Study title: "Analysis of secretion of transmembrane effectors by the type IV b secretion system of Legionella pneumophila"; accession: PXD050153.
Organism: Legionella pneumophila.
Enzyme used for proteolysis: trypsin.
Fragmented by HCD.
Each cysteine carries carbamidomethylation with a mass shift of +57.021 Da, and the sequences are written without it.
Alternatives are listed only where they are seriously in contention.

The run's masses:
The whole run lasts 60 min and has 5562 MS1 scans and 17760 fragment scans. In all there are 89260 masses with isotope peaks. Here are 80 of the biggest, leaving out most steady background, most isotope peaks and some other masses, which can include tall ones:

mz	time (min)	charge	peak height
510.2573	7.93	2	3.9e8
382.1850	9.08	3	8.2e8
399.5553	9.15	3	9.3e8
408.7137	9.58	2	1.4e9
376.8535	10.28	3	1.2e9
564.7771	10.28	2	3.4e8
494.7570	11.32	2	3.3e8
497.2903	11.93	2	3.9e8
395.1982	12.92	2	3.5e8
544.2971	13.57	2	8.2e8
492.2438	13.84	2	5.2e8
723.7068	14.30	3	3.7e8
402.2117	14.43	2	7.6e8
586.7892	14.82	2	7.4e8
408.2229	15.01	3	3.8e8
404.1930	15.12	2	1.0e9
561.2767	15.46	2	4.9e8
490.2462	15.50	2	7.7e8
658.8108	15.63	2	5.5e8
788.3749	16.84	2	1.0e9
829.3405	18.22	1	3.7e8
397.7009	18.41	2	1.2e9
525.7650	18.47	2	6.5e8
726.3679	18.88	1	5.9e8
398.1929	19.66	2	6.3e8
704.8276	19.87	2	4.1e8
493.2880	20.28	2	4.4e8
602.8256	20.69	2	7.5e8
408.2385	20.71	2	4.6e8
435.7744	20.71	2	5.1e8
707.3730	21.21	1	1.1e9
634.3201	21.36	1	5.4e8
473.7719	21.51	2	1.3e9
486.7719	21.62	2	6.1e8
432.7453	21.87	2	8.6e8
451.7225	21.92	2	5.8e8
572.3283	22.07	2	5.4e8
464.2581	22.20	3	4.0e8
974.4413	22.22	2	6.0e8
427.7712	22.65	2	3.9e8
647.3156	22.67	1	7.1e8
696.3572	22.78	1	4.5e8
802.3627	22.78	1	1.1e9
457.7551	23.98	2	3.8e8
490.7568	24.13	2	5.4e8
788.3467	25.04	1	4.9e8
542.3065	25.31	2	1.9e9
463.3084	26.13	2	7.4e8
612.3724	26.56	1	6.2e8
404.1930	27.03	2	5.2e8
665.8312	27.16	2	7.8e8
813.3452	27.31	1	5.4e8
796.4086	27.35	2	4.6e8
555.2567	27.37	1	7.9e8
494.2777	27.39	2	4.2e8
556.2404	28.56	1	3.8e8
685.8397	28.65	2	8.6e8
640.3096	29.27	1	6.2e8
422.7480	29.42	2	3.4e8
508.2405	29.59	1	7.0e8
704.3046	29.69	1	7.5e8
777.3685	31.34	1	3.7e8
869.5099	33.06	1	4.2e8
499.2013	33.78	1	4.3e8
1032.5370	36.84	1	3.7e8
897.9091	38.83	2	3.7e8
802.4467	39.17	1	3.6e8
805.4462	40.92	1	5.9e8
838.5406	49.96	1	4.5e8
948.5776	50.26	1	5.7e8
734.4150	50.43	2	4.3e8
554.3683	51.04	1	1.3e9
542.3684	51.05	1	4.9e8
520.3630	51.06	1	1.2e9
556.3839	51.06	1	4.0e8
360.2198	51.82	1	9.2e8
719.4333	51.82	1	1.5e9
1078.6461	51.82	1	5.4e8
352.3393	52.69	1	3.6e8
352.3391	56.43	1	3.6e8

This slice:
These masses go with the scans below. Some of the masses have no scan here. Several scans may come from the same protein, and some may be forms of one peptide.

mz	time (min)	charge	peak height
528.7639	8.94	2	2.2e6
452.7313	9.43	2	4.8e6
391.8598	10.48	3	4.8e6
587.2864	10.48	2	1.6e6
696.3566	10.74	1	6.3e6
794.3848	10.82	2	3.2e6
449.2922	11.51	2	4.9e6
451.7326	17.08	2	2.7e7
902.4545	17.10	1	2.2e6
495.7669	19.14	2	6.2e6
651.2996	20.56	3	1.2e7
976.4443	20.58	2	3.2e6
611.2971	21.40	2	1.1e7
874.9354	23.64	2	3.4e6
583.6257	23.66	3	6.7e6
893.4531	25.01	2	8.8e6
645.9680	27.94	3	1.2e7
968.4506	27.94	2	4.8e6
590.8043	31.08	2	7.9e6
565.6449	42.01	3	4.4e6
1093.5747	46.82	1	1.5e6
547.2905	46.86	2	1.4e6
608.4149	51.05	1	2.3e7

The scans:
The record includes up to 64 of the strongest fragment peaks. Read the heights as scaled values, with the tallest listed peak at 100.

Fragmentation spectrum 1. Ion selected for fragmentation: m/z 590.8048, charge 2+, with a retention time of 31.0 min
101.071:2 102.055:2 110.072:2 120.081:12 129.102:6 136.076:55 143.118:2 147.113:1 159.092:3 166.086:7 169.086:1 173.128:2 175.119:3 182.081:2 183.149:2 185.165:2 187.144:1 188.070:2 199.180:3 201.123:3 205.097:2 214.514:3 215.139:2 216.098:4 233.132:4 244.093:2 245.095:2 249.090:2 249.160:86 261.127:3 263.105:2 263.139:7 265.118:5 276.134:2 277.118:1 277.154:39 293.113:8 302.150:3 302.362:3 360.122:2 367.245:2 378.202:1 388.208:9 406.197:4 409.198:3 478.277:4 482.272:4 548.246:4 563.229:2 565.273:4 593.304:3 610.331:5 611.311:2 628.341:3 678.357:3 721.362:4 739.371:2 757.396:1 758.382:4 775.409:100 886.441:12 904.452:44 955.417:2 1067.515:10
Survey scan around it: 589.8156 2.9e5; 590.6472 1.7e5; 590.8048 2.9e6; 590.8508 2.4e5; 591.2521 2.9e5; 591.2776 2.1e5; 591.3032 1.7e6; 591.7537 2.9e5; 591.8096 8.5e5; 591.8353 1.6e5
Assignments: 166.09 = y1 +F; 565.27 = y4 +RDQ; 678.36 = y5 +L; 775.41 = y6 +P; 388.21 = y6++; 904.45 = y7 +E; 1067.52 = y8 +Y; 277.15 = b2 +LY; 406.20 = b3 +E; 276.13 = y2-H2O; 277.12 = y2-NH3; 548.25 = y4-NH3; 757.40 = y6-H2O; 758.38 = y6-NH3; 886.44 = y7-H2O; 249.16 = a2; 378.20 = a3; 216.10 = DQ-CO internal; 244.09 = DQ internal; 265.12 = YE-CO internal; 293.11 = YE internal; 367.25 = PLR internal; 482.27 = PLRD internal; 610.33 = PLRDQ internal; 101.07 = imm. Q; 102.06 = imm. E; 120.08 = imm. F; 136.08 = imm. Y
Candidates:
  LYEPLRDQF, 0.99
Protein: Lpg2327 family Dot/Icm T4SS effector (JBJ86_05630, A0AAN5PIP4)

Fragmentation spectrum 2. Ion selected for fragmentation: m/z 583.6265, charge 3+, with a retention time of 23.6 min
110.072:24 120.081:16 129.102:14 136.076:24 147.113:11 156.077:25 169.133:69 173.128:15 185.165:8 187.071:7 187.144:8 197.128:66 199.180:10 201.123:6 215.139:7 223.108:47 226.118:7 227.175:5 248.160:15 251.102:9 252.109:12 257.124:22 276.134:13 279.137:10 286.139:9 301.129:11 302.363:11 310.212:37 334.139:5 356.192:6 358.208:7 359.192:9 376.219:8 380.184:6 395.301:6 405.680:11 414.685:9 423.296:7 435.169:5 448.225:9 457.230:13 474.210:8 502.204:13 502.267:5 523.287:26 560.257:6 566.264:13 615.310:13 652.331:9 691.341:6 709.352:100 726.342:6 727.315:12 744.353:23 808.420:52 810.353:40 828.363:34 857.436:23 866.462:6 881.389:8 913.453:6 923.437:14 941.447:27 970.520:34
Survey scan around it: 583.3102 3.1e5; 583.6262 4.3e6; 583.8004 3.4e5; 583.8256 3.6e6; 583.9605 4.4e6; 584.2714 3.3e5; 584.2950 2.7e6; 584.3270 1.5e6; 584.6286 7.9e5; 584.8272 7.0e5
Assignments: 147.11 = y1 +K; 248.16 = y2 +T; 376.22 = y3 +Q; 523.29 = y4 +F; 652.33 = y5 +E; 709.35 = y6 +G; 808.42 = y7 +V; 251.10 = b2 +SY; 502.20 = b4 +NH; 727.32 = b6 +PQ; 828.36 = b7 +T; 414.69 = b7++; 941.45 = b8 +L; 129.10 = y1-H2O; 358.21 = y3-H2O; 359.19 = y3-NH3; 691.34 = y6-H2O; 810.35 = b7-H2O; 405.68 = b7-H2O++; 923.44 = b8-H2O; 223.11 = a2; 474.21 = a4; 913.45 = a8; 187.07 = GE internal; 187.14 = TL-CO internal; 197.13 = TL-H2O internal; 215.14 = TL internal; 226.12 = PQ internal; 252.11 = NH internal; 276.13 = FQ internal; 286.14 = VGE internal; 334.14 = GEF internal; 110.07 = imm. H; 120.08 = imm. F; 136.08 = imm. Y
Candidates:
  SYNHPQTLVGEFQTK, 0.99
Protein: Lpg2327 family Dot/Icm T4SS effector (JBJ86_05630, A0AAN5PIP4)

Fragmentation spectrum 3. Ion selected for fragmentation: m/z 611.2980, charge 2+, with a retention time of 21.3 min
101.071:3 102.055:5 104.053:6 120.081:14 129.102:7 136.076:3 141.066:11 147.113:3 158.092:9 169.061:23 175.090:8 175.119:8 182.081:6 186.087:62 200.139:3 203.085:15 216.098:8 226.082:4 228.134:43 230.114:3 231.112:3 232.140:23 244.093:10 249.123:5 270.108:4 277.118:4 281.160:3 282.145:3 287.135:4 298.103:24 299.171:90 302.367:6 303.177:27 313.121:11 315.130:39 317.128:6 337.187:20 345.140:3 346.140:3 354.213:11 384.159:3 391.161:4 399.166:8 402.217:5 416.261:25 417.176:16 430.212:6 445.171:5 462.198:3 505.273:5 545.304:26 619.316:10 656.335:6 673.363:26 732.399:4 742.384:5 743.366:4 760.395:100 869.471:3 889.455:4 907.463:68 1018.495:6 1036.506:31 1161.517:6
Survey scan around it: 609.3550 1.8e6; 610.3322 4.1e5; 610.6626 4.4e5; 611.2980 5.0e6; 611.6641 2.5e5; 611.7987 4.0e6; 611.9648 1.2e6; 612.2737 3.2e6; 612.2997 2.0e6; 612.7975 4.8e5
Assignments: 175.12 = y1 +R; 232.14 = y2 +G; 303.18 = y3 +A; 416.26 = y4 +L; 545.30 = y5 +E; 673.36 = y6 +Q; 337.19 = y6++; 760.40 = y7 +S; 907.46 = y8 +F; 1036.51 = y9 +E; 186.09 = b2 +AN; 315.13 = b3 +E; 462.20 = b4 +F; 656.34 = y6-NH3; 742.38 = y7-H2O; 743.37 = y7-NH3; 889.46 = y8-H2O; 1018.50 = y9-H2O; 169.06 = b2-NH3; 298.10 = b3-NH3; 445.17 = b4-NH3; 158.09 = a2; 287.14 = a3; 216.10 = SQ internal; 226.08 = NE-H2O internal; 244.09 = NE internal; 249.12 = EF-CO internal; 277.12 = EF internal; 345.14 = SQE internal; 391.16 = NEF internal; 101.07 = imm. Q; 102.06 = imm. E; 120.08 = imm. F
Candidates:
  ANEFSQELAGR, 0.99
Protein: Lpg2327 family Dot/Icm T4SS effector (JBJ86_05630, A0AAN5PIP4)

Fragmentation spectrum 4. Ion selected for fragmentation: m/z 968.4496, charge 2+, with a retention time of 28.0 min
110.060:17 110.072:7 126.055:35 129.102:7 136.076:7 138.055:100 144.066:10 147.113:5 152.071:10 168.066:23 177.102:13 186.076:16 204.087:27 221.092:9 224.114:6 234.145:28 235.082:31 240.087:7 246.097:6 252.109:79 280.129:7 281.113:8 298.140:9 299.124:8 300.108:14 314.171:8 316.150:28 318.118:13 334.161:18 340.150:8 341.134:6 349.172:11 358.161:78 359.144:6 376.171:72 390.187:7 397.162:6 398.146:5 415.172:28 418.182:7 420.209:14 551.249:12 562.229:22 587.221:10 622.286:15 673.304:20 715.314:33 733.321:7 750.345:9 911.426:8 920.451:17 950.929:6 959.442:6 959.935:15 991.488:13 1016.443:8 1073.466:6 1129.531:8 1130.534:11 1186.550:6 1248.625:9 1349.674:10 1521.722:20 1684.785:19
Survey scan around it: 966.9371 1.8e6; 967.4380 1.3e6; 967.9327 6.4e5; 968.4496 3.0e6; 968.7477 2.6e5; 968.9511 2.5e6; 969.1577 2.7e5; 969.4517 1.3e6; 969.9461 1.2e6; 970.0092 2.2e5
Assignments: 147.11 = y1 +K; 234.15 = y2 +S; 349.17 = y3 +D; 420.21 = y4 +A; 551.25 = y5 +M; 622.29 = y6 +A; 750.35 = y7 +Q; 920.45 = y9 +GL; 991.49 = y10 +A; 1248.63 = y13 +GSL; 1349.67 = y14 +T; 1521.72 = y16 +GD; 1684.79 = y17 +Y; 911.43 = y18++ +H; 252.11 = b2 +NH; 415.17 = b3 +Y; 587.22 = b5 +GD; 1016.44 = b10; 1073.47 = b11 +G; 1186.55 = b12 +L; 129.10 = y1-H2O; 733.32 = y7-NH3; 235.08 = b2-NH3; 397.16 = b3-H2O; 398.15 = b3-NH3; 224.11 = a2; 959.44 = parent-H2O++; 959.94 = parent-NH3++; 110.07 = imm. H; 136.08 = imm. Y
Candidates:
  NHYGDTGSLAGLQAMADSK, 0.99
Protein: DotC (dotC, A0A128XJK1)

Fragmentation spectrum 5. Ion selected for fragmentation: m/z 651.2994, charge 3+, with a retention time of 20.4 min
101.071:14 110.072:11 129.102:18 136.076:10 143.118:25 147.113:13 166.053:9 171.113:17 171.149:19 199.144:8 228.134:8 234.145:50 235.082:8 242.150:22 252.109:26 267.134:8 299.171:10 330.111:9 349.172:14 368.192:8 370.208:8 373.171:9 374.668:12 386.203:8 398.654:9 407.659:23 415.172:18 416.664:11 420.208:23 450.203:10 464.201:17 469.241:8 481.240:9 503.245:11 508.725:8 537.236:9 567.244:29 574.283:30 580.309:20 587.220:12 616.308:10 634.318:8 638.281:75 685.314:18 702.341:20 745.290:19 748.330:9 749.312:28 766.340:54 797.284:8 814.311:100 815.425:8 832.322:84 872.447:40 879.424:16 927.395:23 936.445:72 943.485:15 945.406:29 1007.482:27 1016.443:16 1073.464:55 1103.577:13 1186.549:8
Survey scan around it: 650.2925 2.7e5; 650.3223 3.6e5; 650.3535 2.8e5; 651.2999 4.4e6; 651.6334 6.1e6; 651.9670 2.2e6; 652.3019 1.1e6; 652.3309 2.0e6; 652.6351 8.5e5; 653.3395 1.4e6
Relative to scan 4, the neutral mass is about 15.99 Da heavier. The peaks in common include scan 4's b5, b10, b11, b12, y1, y2, y3 and y4. Shifted by that mass: that scan's y5 to 567.24, y6 to 638.28, y7 to 766.34, y9 to 936.45, y10 to 1007.48.
Assignments: 147.11 = y1 +K; 234.15 = y2 +S; 349.17 = y3 +D; 420.21 = y4 +A; 567.24 = y5 +M(+15.99); 638.28 = y6 +A; 766.34 = y7 +Q; 879.42 = y8 +L; 936.45 = y9 +G; 1007.48 = y10 +A; 252.11 = b2 +NH; 415.17 = b3 +Y; 587.22 = b5 +GD; 745.29 = b7 +TG; 832.32 = b8 +S; 416.66 = b8++; 945.41 = b9 +L; 1016.44 = b10 +A; 508.73 = b10++; 1073.46 = b11 +G; 537.24 = b11++; 1186.55 = b12 +L; 129.10 = y1-H2O; 503.25 = y5-CH4SO; 574.28 = y6-CH4SO; 702.34 = y7-CH4SO; 748.33 = y7-H2O; 749.31 = y7-NH3; 374.67 = y7-H2O++; 815.43 = y8-CH4SO; 872.45 = y9-CH4SO; 943.49 = y10-CH4SO; 235.08 = b2-NH3; 814.31 = b8-H2O; 407.66 = b8-H2O++; 927.40 = b9-H2O; 464.20 = b9-H2O++; 143.12 = GL-CO internal; 171.11 = GL internal; 242.15 = LQ internal; 299.17 = GLQ internal; 370.21 = AGLQ internal; 101.07 = imm. Q; 110.07 = imm. H; 136.08 = imm. Y
Candidates:
  NHYGDTGSLAGLQAM(+15.99)ADSK, 0.99
Protein: DotC (dotC, A0A128XJK1)

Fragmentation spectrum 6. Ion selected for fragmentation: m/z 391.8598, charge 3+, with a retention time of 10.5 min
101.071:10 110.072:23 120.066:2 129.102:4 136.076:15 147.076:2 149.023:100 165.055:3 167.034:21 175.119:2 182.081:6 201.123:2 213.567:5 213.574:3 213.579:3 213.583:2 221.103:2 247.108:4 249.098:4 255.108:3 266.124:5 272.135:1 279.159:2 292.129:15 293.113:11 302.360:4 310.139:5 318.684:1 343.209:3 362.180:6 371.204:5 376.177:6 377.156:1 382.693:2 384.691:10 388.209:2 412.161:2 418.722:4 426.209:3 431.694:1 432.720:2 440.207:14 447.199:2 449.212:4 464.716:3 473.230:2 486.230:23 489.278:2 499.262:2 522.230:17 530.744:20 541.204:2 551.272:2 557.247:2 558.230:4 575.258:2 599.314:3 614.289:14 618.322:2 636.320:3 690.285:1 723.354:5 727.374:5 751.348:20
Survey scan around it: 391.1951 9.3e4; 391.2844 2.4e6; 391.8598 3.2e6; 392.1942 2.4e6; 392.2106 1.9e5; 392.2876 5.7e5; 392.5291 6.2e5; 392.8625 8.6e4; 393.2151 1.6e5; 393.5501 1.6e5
Assignments: 182.08 = y1 +Y; 310.14 = y2 +Q; 447.20 = y3 +H; 575.26 = y4 +Q; 690.29 = y5 +D; 473.23 = y7++ +RV; 530.74 = y8++ +D; 599.31 = b5; 727.37 = b6 +Q; 432.72 = b7++ +H; 292.13 = y2-H2O; 293.11 = y2-NH3; 557.25 = y4-H2O; 558.23 = y4-NH3; 464.72 = y7-NH3++; 522.23 = y8-NH3++; 201.12 = a2; 371.20 = DRV internal; 486.23 = DRVD internal; 499.26 = RVDQ internal; 101.07 = imm. Q; 110.07 = imm. H; 136.08 = imm. Y
Candidates:
  IDRVDQHQY, 0.99
Protein: Lpg2327 family Dot/Icm T4SS effector (JBJ86_05630, A0AAN5PIP4)

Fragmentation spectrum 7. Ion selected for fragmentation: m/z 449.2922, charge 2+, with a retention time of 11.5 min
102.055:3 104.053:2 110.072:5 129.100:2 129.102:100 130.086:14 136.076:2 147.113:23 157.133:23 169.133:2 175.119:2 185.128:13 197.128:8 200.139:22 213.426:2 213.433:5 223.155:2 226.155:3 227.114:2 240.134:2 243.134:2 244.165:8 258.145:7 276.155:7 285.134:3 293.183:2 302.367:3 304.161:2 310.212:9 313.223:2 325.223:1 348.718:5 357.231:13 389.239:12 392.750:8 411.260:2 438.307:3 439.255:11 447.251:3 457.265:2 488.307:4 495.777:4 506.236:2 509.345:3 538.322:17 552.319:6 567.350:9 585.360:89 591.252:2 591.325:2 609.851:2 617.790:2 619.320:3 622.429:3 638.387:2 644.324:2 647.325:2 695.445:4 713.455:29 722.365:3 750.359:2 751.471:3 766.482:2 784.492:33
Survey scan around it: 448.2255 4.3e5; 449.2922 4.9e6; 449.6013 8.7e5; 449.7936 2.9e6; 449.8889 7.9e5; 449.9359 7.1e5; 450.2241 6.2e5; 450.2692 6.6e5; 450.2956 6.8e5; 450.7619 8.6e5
Assignments: 147.11 = y1 +K; 276.16 = y2 +E; 389.24 = y3 +L; 488.31 = y4 +V; 585.36 = y5 +P; 293.18 = y5++; 713.46 = y6 +K; 357.23 = y6++; 784.49 = y7 +A; 392.75 = y7++; 185.13 = b2 +IA; 313.22 = b3 +K; 509.35 = b5 +PV; 622.43 = b6 +L; 751.47 = b7 +E; 129.10 = y1-H2O; 130.09 = y1-NH3; 258.15 = y2-H2O; 567.35 = y5-H2O; 695.45 = y6-H2O; 348.72 = y6-NH3++; 766.48 = y7-H2O; 197.13 = b4-NH3++; 157.13 = a2; 200.14 = AK internal; 226.16 = KP internal; 243.13 = LE internal; 310.21 = PVL internal; 325.22 = KPV internal; 438.31 = KPVL internal; 439.26 = PVLE internal; 102.06 = imm. E
Candidates:
  IAKPVLEK, 0.99
Protein: Lpg2327 family Dot/Icm T4SS effector (JBJ86_05630, A0AAN5PIP4)

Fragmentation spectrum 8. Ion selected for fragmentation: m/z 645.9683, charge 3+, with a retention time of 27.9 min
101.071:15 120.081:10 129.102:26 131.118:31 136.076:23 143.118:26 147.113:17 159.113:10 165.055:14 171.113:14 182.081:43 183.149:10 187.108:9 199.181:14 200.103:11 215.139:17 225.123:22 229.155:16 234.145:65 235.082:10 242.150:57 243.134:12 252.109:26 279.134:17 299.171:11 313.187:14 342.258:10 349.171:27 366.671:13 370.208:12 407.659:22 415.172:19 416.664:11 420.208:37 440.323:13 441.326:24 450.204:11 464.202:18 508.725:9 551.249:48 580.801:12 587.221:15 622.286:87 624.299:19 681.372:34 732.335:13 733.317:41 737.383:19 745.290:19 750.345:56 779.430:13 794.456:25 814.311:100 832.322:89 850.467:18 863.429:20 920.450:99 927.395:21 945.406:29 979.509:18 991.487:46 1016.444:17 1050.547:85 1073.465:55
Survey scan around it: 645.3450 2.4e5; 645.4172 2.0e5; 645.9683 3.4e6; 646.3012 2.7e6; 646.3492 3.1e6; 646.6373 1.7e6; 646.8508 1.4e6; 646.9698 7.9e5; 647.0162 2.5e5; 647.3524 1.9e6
The same neutral mass as scan 4, in a different charge state and at about the same time. The peaks in common include scan 4's y2, y3, y4, y5, y6, y7, y9 and y10.
Assignments: 147.11 = y1 +K; 234.15 = y2 +S; 349.17 = y3 +D; 420.21 = y4 +A; 551.25 = y5 +M; 622.29 = y6 +A; 750.35 = y7 +Q; 863.43 = y8 +L; 920.45 = y9 +G; 991.49 = y10 +A; 252.11 = b2 +NH; 415.17 = b3 +Y; 587.22 = b5 +GD; 745.29 = b7 +TG; 832.32 = b8 +S; 416.66 = b8++; 945.41 = b9 +L; 1016.44 = b10 +A; 508.73 = b10++; 1073.47 = b11 +G; 129.10 = y1-H2O; 732.34 = y7-H2O; 733.32 = y7-NH3; 366.67 = y7-H2O++; 235.08 = b2-NH3; 814.31 = b8-H2O; 407.66 = b8-H2O++; 927.40 = b9-H2O; 464.20 = b9-H2O++; 143.12 = GL-CO internal; 171.11 = GL internal; 200.10 = QA internal; 299.17 = GLQ internal; 370.21 = AGLQ internal; 101.07 = imm. Q; 136.08 = imm. Y
Candidates:
  NHYGDTGSLAGLQAMADSK, 0.99
Protein: DotC (dotC, A0A128XJK1)
Probable co-eluting peptide: LQAELIDQYAK, 2+, precursor 646.35. Ions: 242.15 = b2; 313.19 = b3; 624.30 = y5; 737.38 = y6; 850.47 = y7; 979.51 = y8; 1050.55 = y9

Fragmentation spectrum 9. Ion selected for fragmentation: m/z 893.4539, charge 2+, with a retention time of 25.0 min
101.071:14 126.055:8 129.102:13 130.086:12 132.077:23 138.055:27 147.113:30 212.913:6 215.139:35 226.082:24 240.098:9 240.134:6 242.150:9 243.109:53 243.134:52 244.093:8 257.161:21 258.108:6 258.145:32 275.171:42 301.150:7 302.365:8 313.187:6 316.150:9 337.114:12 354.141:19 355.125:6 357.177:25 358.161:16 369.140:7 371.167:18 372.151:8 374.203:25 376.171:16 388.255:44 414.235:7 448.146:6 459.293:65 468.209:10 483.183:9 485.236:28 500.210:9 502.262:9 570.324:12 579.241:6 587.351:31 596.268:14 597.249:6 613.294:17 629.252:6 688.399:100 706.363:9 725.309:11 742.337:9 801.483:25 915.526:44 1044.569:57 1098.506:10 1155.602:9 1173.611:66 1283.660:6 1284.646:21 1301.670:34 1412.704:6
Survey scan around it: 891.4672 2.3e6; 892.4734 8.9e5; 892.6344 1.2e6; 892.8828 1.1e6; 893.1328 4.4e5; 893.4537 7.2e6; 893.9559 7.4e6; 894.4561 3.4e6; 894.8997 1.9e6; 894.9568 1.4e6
Assignments: 147.11 = y1 +K; 275.17 = y2 +Q; 388.26 = y3 +L; 459.29 = y4 +A; 587.35 = y5 +Q; 688.40 = y6 +T; 801.48 = y7 +I; 915.53 = y8 +N; 1044.57 = y9 +E; 1173.61 = y10 +E; 1301.67 = y11 +Q; 243.13 = b2 +LE; 357.18 = b3 +N; 485.24 = b4 +Q; 613.29 = b5 +Q; 742.34 = b6 +E; 1098.51 = b9 +ENI; 129.10 = y1-H2O; 130.09 = y1-NH3; 257.16 = y2-H2O; 258.15 = y2-NH3; 570.32 = y5-NH3; 1155.60 = y10-H2O; 1283.66 = y11-H2O; 1284.65 = y11-NH3; 1412.70 = y12-NH3; 706.36 = y12-H2O++; 468.21 = b4-NH3; 596.27 = b5-NH3; 725.31 = b6-NH3; 215.14 = a2; 226.08 = EN-H2O internal; 240.10 = QE-H2O internal; 242.15 = LQ internal; 243.11 = NQ internal; 244.09 = EN internal; 258.11 = QE internal; 301.15 = TQA internal; 313.19 = QAL internal; 354.14 = ENQ-H2O internal; 371.17 = NQQ internal; 372.15 = ENQ internal; 414.24 = ITQA internal; 500.21 = ENQQ internal; 101.07 = imm. Q
Candidates:
  LENQQEENITQALQK, 0.99
Protein: Lpg2327 family Dot/Icm T4SS effector (JBJ86_05630, A0AAN5PIP4)

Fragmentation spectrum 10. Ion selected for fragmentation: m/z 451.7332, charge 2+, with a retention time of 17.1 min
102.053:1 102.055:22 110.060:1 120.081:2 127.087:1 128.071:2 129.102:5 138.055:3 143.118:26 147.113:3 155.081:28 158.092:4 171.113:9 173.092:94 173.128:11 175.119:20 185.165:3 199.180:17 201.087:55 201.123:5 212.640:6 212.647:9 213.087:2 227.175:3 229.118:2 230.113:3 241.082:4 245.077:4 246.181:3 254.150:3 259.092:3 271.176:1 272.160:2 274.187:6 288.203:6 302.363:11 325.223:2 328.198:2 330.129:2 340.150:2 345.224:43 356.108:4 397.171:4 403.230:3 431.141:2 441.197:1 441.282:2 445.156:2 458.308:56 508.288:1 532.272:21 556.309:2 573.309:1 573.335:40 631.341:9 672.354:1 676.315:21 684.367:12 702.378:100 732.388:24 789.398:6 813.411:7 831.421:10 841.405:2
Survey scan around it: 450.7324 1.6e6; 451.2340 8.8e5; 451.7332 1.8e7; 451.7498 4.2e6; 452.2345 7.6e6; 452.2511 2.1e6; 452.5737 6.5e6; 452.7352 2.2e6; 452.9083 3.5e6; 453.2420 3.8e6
Assignments: 175.12 = y1 +R; 288.20 = y2 +L; 345.22 = y3 +G; 458.31 = y4 +L; 573.34 = y5 +D; 702.38 = y6 +E; 831.42 = y7 +E; 201.09 = b2 +AE; 330.13 = b3 +E; 445.16 = b4 +D; 158.09 = y1-NH3; 271.18 = y2-NH3; 328.20 = y3-NH3; 441.28 = y4-NH3; 556.31 = y5-NH3; 684.37 = y6-H2O; 813.41 = y7-H2O; 173.09 = a2; 143.12 = LG-CO internal; 171.11 = LG internal; 201.12 = DL-CO internal; 229.12 = DL internal; 241.08 = EE-H2O internal; 245.08 = ED internal; 259.09 = EE internal; 102.06 = imm. E
Candidates:
  AEEDLGLR, 0.99
Protein: Lpg2327 family Dot/Icm T4SS effector (JBJ86_05630, A0AAN5PIP4)

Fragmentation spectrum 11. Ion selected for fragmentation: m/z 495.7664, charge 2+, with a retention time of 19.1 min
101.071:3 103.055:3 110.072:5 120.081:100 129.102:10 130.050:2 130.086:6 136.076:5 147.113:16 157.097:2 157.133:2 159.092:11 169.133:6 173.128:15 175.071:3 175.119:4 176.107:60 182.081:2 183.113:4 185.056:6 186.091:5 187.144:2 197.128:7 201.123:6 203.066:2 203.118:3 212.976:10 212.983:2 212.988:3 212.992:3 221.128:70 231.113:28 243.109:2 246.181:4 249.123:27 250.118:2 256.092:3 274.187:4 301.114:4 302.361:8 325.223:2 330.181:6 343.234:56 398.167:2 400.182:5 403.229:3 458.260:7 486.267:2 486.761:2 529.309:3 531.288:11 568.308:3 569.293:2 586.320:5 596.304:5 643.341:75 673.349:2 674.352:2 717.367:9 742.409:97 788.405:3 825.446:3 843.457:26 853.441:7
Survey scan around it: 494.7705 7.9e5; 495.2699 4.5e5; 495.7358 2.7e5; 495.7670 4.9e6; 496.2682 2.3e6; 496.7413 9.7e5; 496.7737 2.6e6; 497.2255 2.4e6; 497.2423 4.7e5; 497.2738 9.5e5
Assignments: 147.11 = y1 +K; 246.18 = y2 +V; 343.23 = y3 +P; 458.26 = y4 +D; 586.32 = y5 +Q; 643.34 = y6 +G; 742.41 = y7 +V; 843.46 = y8 +T; 249.12 = b2 +FT; 129.10 = y1-H2O; 130.09 = y1-NH3; 325.22 = y3-H2O; 568.31 = y5-H2O; 569.29 = y5-NH3; 825.45 = y8-H2O; 231.11 = b2-H2O; 330.18 = b3-H2O; 221.13 = a2; 486.76 = parent-H2O++; 157.10 = VG internal; 169.13 = PV-CO internal; 173.13 = TV-CO internal; 183.11 = TV-H2O internal; 197.13 = PV internal; 201.12 = TV internal; 301.11 = GQD internal; 398.17 = GQDP internal; 400.18 = VGQD internal; 101.07 = imm. Q; 120.08 = imm. F
Candidates:
  FTVGQDPVK, 0.99
Protein: Lpg2327 family Dot/Icm T4SS effector (JBJ86_05630, A0AAN5PIP4)

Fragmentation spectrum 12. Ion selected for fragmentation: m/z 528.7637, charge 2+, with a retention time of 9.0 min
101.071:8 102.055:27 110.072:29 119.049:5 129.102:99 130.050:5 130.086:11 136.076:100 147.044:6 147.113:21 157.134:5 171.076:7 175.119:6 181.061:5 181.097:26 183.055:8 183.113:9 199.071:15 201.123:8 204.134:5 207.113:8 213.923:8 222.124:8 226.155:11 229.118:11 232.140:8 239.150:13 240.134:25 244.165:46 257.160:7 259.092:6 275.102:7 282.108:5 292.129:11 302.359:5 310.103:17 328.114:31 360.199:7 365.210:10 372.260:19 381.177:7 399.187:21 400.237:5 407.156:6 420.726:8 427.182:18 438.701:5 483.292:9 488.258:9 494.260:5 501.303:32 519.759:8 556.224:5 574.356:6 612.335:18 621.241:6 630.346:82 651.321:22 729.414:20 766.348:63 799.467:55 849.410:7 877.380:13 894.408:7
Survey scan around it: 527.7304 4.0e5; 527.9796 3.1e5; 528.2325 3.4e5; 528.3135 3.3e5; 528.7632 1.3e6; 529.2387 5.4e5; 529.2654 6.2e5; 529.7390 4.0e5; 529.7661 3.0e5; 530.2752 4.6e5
Assignments: 147.11 = y1 +K; 244.17 = y2 +P; 372.26 = y3 +K; 501.30 = y4 +E; 630.35 = y5 +E; 729.41 = y6 +V; 365.21 = y6++; 199.07 = b2 +(-17.03)-QS; 328.11 = b3 +E; 427.18 = b4 +V; 556.22 = b5 +E; 129.10 = y1-H2O; 130.09 = y1-NH3; 226.16 = y2-H2O; 483.29 = y4-H2O; 612.34 = y5-H2O; 420.73 = y7-H2O++; 181.06 = b2-H2O; 310.10 = b3-H2O; 171.08 = a2; 399.19 = a4; 519.76 = parent-H2O++; 101.07 = imm. Q; 102.06 = imm. E
Candidates:
  (-17.03)-QSEVEEKPK, 0.99
Protein: Lpg2327 family Dot/Icm T4SS effector (JBJ86_05630, A0AAN5PIP4)

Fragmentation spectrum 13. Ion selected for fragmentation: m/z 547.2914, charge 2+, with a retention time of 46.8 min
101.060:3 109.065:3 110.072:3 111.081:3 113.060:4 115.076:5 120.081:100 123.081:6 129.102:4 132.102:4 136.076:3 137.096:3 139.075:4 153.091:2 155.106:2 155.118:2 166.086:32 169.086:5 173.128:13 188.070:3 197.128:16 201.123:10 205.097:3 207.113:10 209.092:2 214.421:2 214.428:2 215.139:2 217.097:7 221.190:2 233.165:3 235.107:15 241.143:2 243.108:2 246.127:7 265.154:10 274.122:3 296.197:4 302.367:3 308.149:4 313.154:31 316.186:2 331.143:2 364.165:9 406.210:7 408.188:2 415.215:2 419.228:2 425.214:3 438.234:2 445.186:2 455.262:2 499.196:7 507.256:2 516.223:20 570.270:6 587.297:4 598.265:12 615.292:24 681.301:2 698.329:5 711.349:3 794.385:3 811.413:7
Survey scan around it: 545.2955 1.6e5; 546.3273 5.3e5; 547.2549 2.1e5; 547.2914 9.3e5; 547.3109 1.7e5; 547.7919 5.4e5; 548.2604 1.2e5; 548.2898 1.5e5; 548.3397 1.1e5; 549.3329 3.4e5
Assignments: 166.09 = y1 +F; 265.15 = y2 +V; 274.12 = b2 +CL; 331.14 = b3 +G; 445.19 = b4 +N; 516.22 = b5 +A; 615.29 = b6 +V; 499.20 = b5-NH3; 598.27 = b6-NH3; 711.35 = b7-NH3; 811.41 = b8-H2O; 246.13 = a2; 587.30 = a6; 173.13 = TV-CO internal; 197.13 = IT-H2O internal; 201.12 = TV internal; 215.14 = IT internal; 243.11 = GNA internal; 120.08 = imm. F
Candidates:
  CLGNAVITVF, 0.99
Protein: Lpg2327 family Dot/Icm T4SS effector (JBJ86_05630, A0AAN5PIP4)

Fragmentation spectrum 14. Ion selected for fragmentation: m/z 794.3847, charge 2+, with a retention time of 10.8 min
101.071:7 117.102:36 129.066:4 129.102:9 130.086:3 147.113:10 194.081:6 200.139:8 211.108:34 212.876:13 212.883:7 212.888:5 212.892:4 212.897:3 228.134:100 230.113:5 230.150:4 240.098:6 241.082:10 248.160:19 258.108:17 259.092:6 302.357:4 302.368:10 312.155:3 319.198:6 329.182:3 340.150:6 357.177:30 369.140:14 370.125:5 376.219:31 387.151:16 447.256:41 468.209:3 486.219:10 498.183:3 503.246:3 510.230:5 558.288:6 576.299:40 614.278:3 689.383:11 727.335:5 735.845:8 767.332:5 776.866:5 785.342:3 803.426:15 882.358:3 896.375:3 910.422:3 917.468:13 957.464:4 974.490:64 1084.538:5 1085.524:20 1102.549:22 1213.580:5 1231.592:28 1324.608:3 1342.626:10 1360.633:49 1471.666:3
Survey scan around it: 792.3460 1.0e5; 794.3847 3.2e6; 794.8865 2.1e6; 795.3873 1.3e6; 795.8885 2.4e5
Assignments: 147.11 = y1 +K; 248.16 = y2 +T; 319.20 = y3 +A; 376.22 = y4 +G; 447.26 = y5 +A; 576.30 = y6 +E; 689.38 = y7 +I; 803.43 = y8 +N; 917.47 = y9 +N; 974.49 = y10 +G; 1102.55 = y11 +Q; 1231.59 = y12 +E; 1360.63 = y13 +E; 228.13 = b2 +VQ; 357.18 = b3 +E; 486.22 = b4 +E; 614.28 = b5 +Q; 785.34 = b7 +GN; 129.10 = y1-H2O; 130.09 = y1-NH3; 230.15 = y2-H2O; 558.29 = y6-H2O; 957.46 = y10-NH3; 1084.54 = y11-H2O; 1085.52 = y11-NH3; 1213.58 = y12-H2O; 1342.63 = y13-H2O; 1471.67 = y14-NH3; 735.85 = y14-H2O++; 211.11 = b2-NH3; 340.15 = b3-NH3; 468.21 = b4-H2O; 767.33 = b7-H2O; 882.36 = b8-NH3; 200.14 = a2; 329.18 = a3; 129.07 = AG internal; 230.11 = GAT internal; 240.10 = QE-H2O internal; 241.08 = EE-H2O internal; 258.11 = QE internal; 259.09 = EE internal; 369.14 = QEE-H2O internal; 387.15 = QEE internal; 101.07 = imm. Q
Candidates:
  VQEEQGNNIEAGATK, 0.99
Protein: Cytochrome c5 family protein (JBJ86_01150, A0AAN5PNP2)

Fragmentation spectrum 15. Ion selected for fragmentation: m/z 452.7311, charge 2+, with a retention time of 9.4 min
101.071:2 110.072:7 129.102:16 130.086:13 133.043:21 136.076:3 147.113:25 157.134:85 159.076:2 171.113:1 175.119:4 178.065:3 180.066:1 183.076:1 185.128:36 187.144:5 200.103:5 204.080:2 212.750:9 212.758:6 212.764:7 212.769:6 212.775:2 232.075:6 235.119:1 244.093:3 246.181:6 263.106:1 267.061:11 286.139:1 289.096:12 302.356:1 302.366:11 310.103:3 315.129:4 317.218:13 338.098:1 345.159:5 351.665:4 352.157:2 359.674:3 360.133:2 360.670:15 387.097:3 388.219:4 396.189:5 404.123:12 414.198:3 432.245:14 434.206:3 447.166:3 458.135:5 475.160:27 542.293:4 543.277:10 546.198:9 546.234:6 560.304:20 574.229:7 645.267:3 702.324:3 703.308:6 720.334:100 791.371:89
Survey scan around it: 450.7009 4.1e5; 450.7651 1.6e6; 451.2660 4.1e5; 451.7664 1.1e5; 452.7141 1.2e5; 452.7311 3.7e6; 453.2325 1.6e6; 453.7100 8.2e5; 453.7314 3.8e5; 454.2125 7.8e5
Assignments: 147.11 = y1 +K; 246.18 = y2 +V; 317.22 = y3 +A; 432.25 = y4 +D; 560.30 = y5 +Q; 720.33 = y6 +C; 360.67 = y6++; 791.37 = y7 +A; 396.19 = y7++; 185.13 = b2 +LA; 345.16 = b3 +C; 129.10 = y1-H2O; 130.09 = y1-NH3; 542.29 = y5-H2O; 543.28 = y5-NH3; 702.32 = y6-H2O; 703.31 = y6-NH3; 351.67 = y6-H2O++; 352.16 = y6-NH3++; 157.13 = a2; 171.11 = AV internal; 204.08 = AC-CO internal; 232.08 = AC internal; 244.09 = QD internal; 286.14 = DAV internal; 289.10 = CQ internal; 315.13 = QDA internal; 360.13 = ACQ internal; 404.12 = CQD internal; 414.20 = QDAV internal; 475.16 = ACQD internal; 101.07 = imm. Q; 133.04 = imm. C(cam)
Candidates:
  LACQDAVK, 0.99
Protein: Lpg2327 family Dot/Icm T4SS effector (JBJ86_05630, A0AAN5PIP4)

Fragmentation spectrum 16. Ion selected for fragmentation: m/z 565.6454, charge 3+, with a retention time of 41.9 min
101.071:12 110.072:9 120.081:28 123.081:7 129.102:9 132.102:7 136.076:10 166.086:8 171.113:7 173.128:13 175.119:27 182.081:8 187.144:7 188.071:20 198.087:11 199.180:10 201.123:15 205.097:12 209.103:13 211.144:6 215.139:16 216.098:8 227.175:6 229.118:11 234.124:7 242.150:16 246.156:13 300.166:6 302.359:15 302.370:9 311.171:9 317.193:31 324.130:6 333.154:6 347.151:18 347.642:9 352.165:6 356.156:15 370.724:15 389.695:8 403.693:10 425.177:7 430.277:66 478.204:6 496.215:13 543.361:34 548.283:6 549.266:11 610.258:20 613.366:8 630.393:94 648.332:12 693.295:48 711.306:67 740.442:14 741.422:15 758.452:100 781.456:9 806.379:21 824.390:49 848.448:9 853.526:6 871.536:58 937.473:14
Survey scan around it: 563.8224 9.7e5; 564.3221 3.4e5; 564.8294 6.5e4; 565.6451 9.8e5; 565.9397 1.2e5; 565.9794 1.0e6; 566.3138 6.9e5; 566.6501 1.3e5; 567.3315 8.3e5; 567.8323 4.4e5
Assignments: 175.12 = y1 +R; 246.16 = y2 +A; 317.19 = y3 +A; 430.28 = y4 +I; 543.36 = y5 +L; 630.39 = y6 +S; 758.45 = y7 +Q; 871.54 = y8 +L; 209.10 = b2 +AH; 324.13 = b3 +D; 425.18 = b4 +T; 496.22 = b5 +A; 610.26 = b6 +N; 711.31 = b7 +T; 356.16 = b7++; 824.39 = b8 +L; 937.47 = b9 +L; 300.17 = y3-NH3; 613.37 = y6-NH3; 740.44 = y7-H2O; 741.42 = y7-NH3; 370.72 = y7-H2O++; 853.53 = y8-H2O; 478.20 = b5-H2O; 693.30 = b7-H2O; 347.15 = b7-H2O++; 347.64 = b7-NH3++; 806.38 = b8-H2O; 403.69 = b8-H2O++; 173.13 = SL-CO internal; 187.14 = TL-CO internal; 198.09 = NT-H2O internal; 199.18 = LL-CO internal; 201.12 = SL internal; 215.14 = TL internal; 216.10 = NT internal; 227.18 = LL internal; 242.15 = LQ internal; 101.07 = imm. Q; 110.07 = imm. H
Candidates:
  AHDTANTLLQSLIAAR, 0.99
Protein: Lpg2327 family Dot/Icm T4SS effector (JBJ86_05630, A0AAN5PIP4)

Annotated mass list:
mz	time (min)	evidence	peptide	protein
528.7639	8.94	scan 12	(-17.03)-QSEVEEKPK	Lpg2327 family Dot/Icm T4SS effector (A0AAN5PIP4)
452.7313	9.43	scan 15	LACQDAVK	Lpg2327 family Dot/Icm T4SS effector (A0AAN5PIP4)
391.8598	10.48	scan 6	IDRVDQHQY	Lpg2327 family Dot/Icm T4SS effector (A0AAN5PIP4)
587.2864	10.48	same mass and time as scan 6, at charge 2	IDRVDQHQY	Lpg2327 family Dot/Icm T4SS effector (A0AAN5PIP4)
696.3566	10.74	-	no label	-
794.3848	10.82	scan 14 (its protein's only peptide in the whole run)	VQEEQGNNIEAGATK	Cytochrome c5 family protein (A0AAN5PNP2) (rests on one peptide)
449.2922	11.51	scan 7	IAKPVLEK	Lpg2327 family Dot/Icm T4SS effector (A0AAN5PIP4)
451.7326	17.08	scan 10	AEEDLGLR	Lpg2327 family Dot/Icm T4SS effector (A0AAN5PIP4)
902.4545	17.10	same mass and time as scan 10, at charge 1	AEEDLGLR	Lpg2327 family Dot/Icm T4SS effector (A0AAN5PIP4)
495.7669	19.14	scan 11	FTVGQDPVK	Lpg2327 family Dot/Icm T4SS effector (A0AAN5PIP4)
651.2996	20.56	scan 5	NHYGDTGSLAGLQAM(+15.99)ADSK	dotC
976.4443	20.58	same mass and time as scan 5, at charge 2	NHYGDTGSLAGLQAM(+15.99)ADSK	dotC
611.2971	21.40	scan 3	ANEFSQELAGR	Lpg2327 family Dot/Icm T4SS effector (A0AAN5PIP4)
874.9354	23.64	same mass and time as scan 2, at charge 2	SYNHPQTLVGEFQTK	Lpg2327 family Dot/Icm T4SS effector (A0AAN5PIP4)
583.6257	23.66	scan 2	SYNHPQTLVGEFQTK	Lpg2327 family Dot/Icm T4SS effector (A0AAN5PIP4)
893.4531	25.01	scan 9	LENQQEENITQALQK	Lpg2327 family Dot/Icm T4SS effector (A0AAN5PIP4)
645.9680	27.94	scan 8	NHYGDTGSLAGLQAMADSK	dotC
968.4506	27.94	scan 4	NHYGDTGSLAGLQAMADSK	dotC
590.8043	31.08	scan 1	LYEPLRDQF	Lpg2327 family Dot/Icm T4SS effector (A0AAN5PIP4)
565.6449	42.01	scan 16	AHDTANTLLQSLIAAR	Lpg2327 family Dot/Icm T4SS effector (A0AAN5PIP4)
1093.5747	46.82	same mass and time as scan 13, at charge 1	CLGNAVITVF	Lpg2327 family Dot/Icm T4SS effector (A0AAN5PIP4)
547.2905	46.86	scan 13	CLGNAVITVF	Lpg2327 family Dot/Icm T4SS effector (A0AAN5PIP4)
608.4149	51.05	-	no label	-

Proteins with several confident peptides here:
- Scans 1, 2, 3, 6, 7, 9, 10, 11, 12, 13, 15 and 16: 12 peptides of Lpg2327 family Dot/Icm T4SS effector (JBJ86_05630, A0AAN5PIP4). These scans cover residues 4-12, 76-99, 138-161, 173-181, 184-199, 208-218, 222-237, 251-260 and 283-290 of its 297 residues.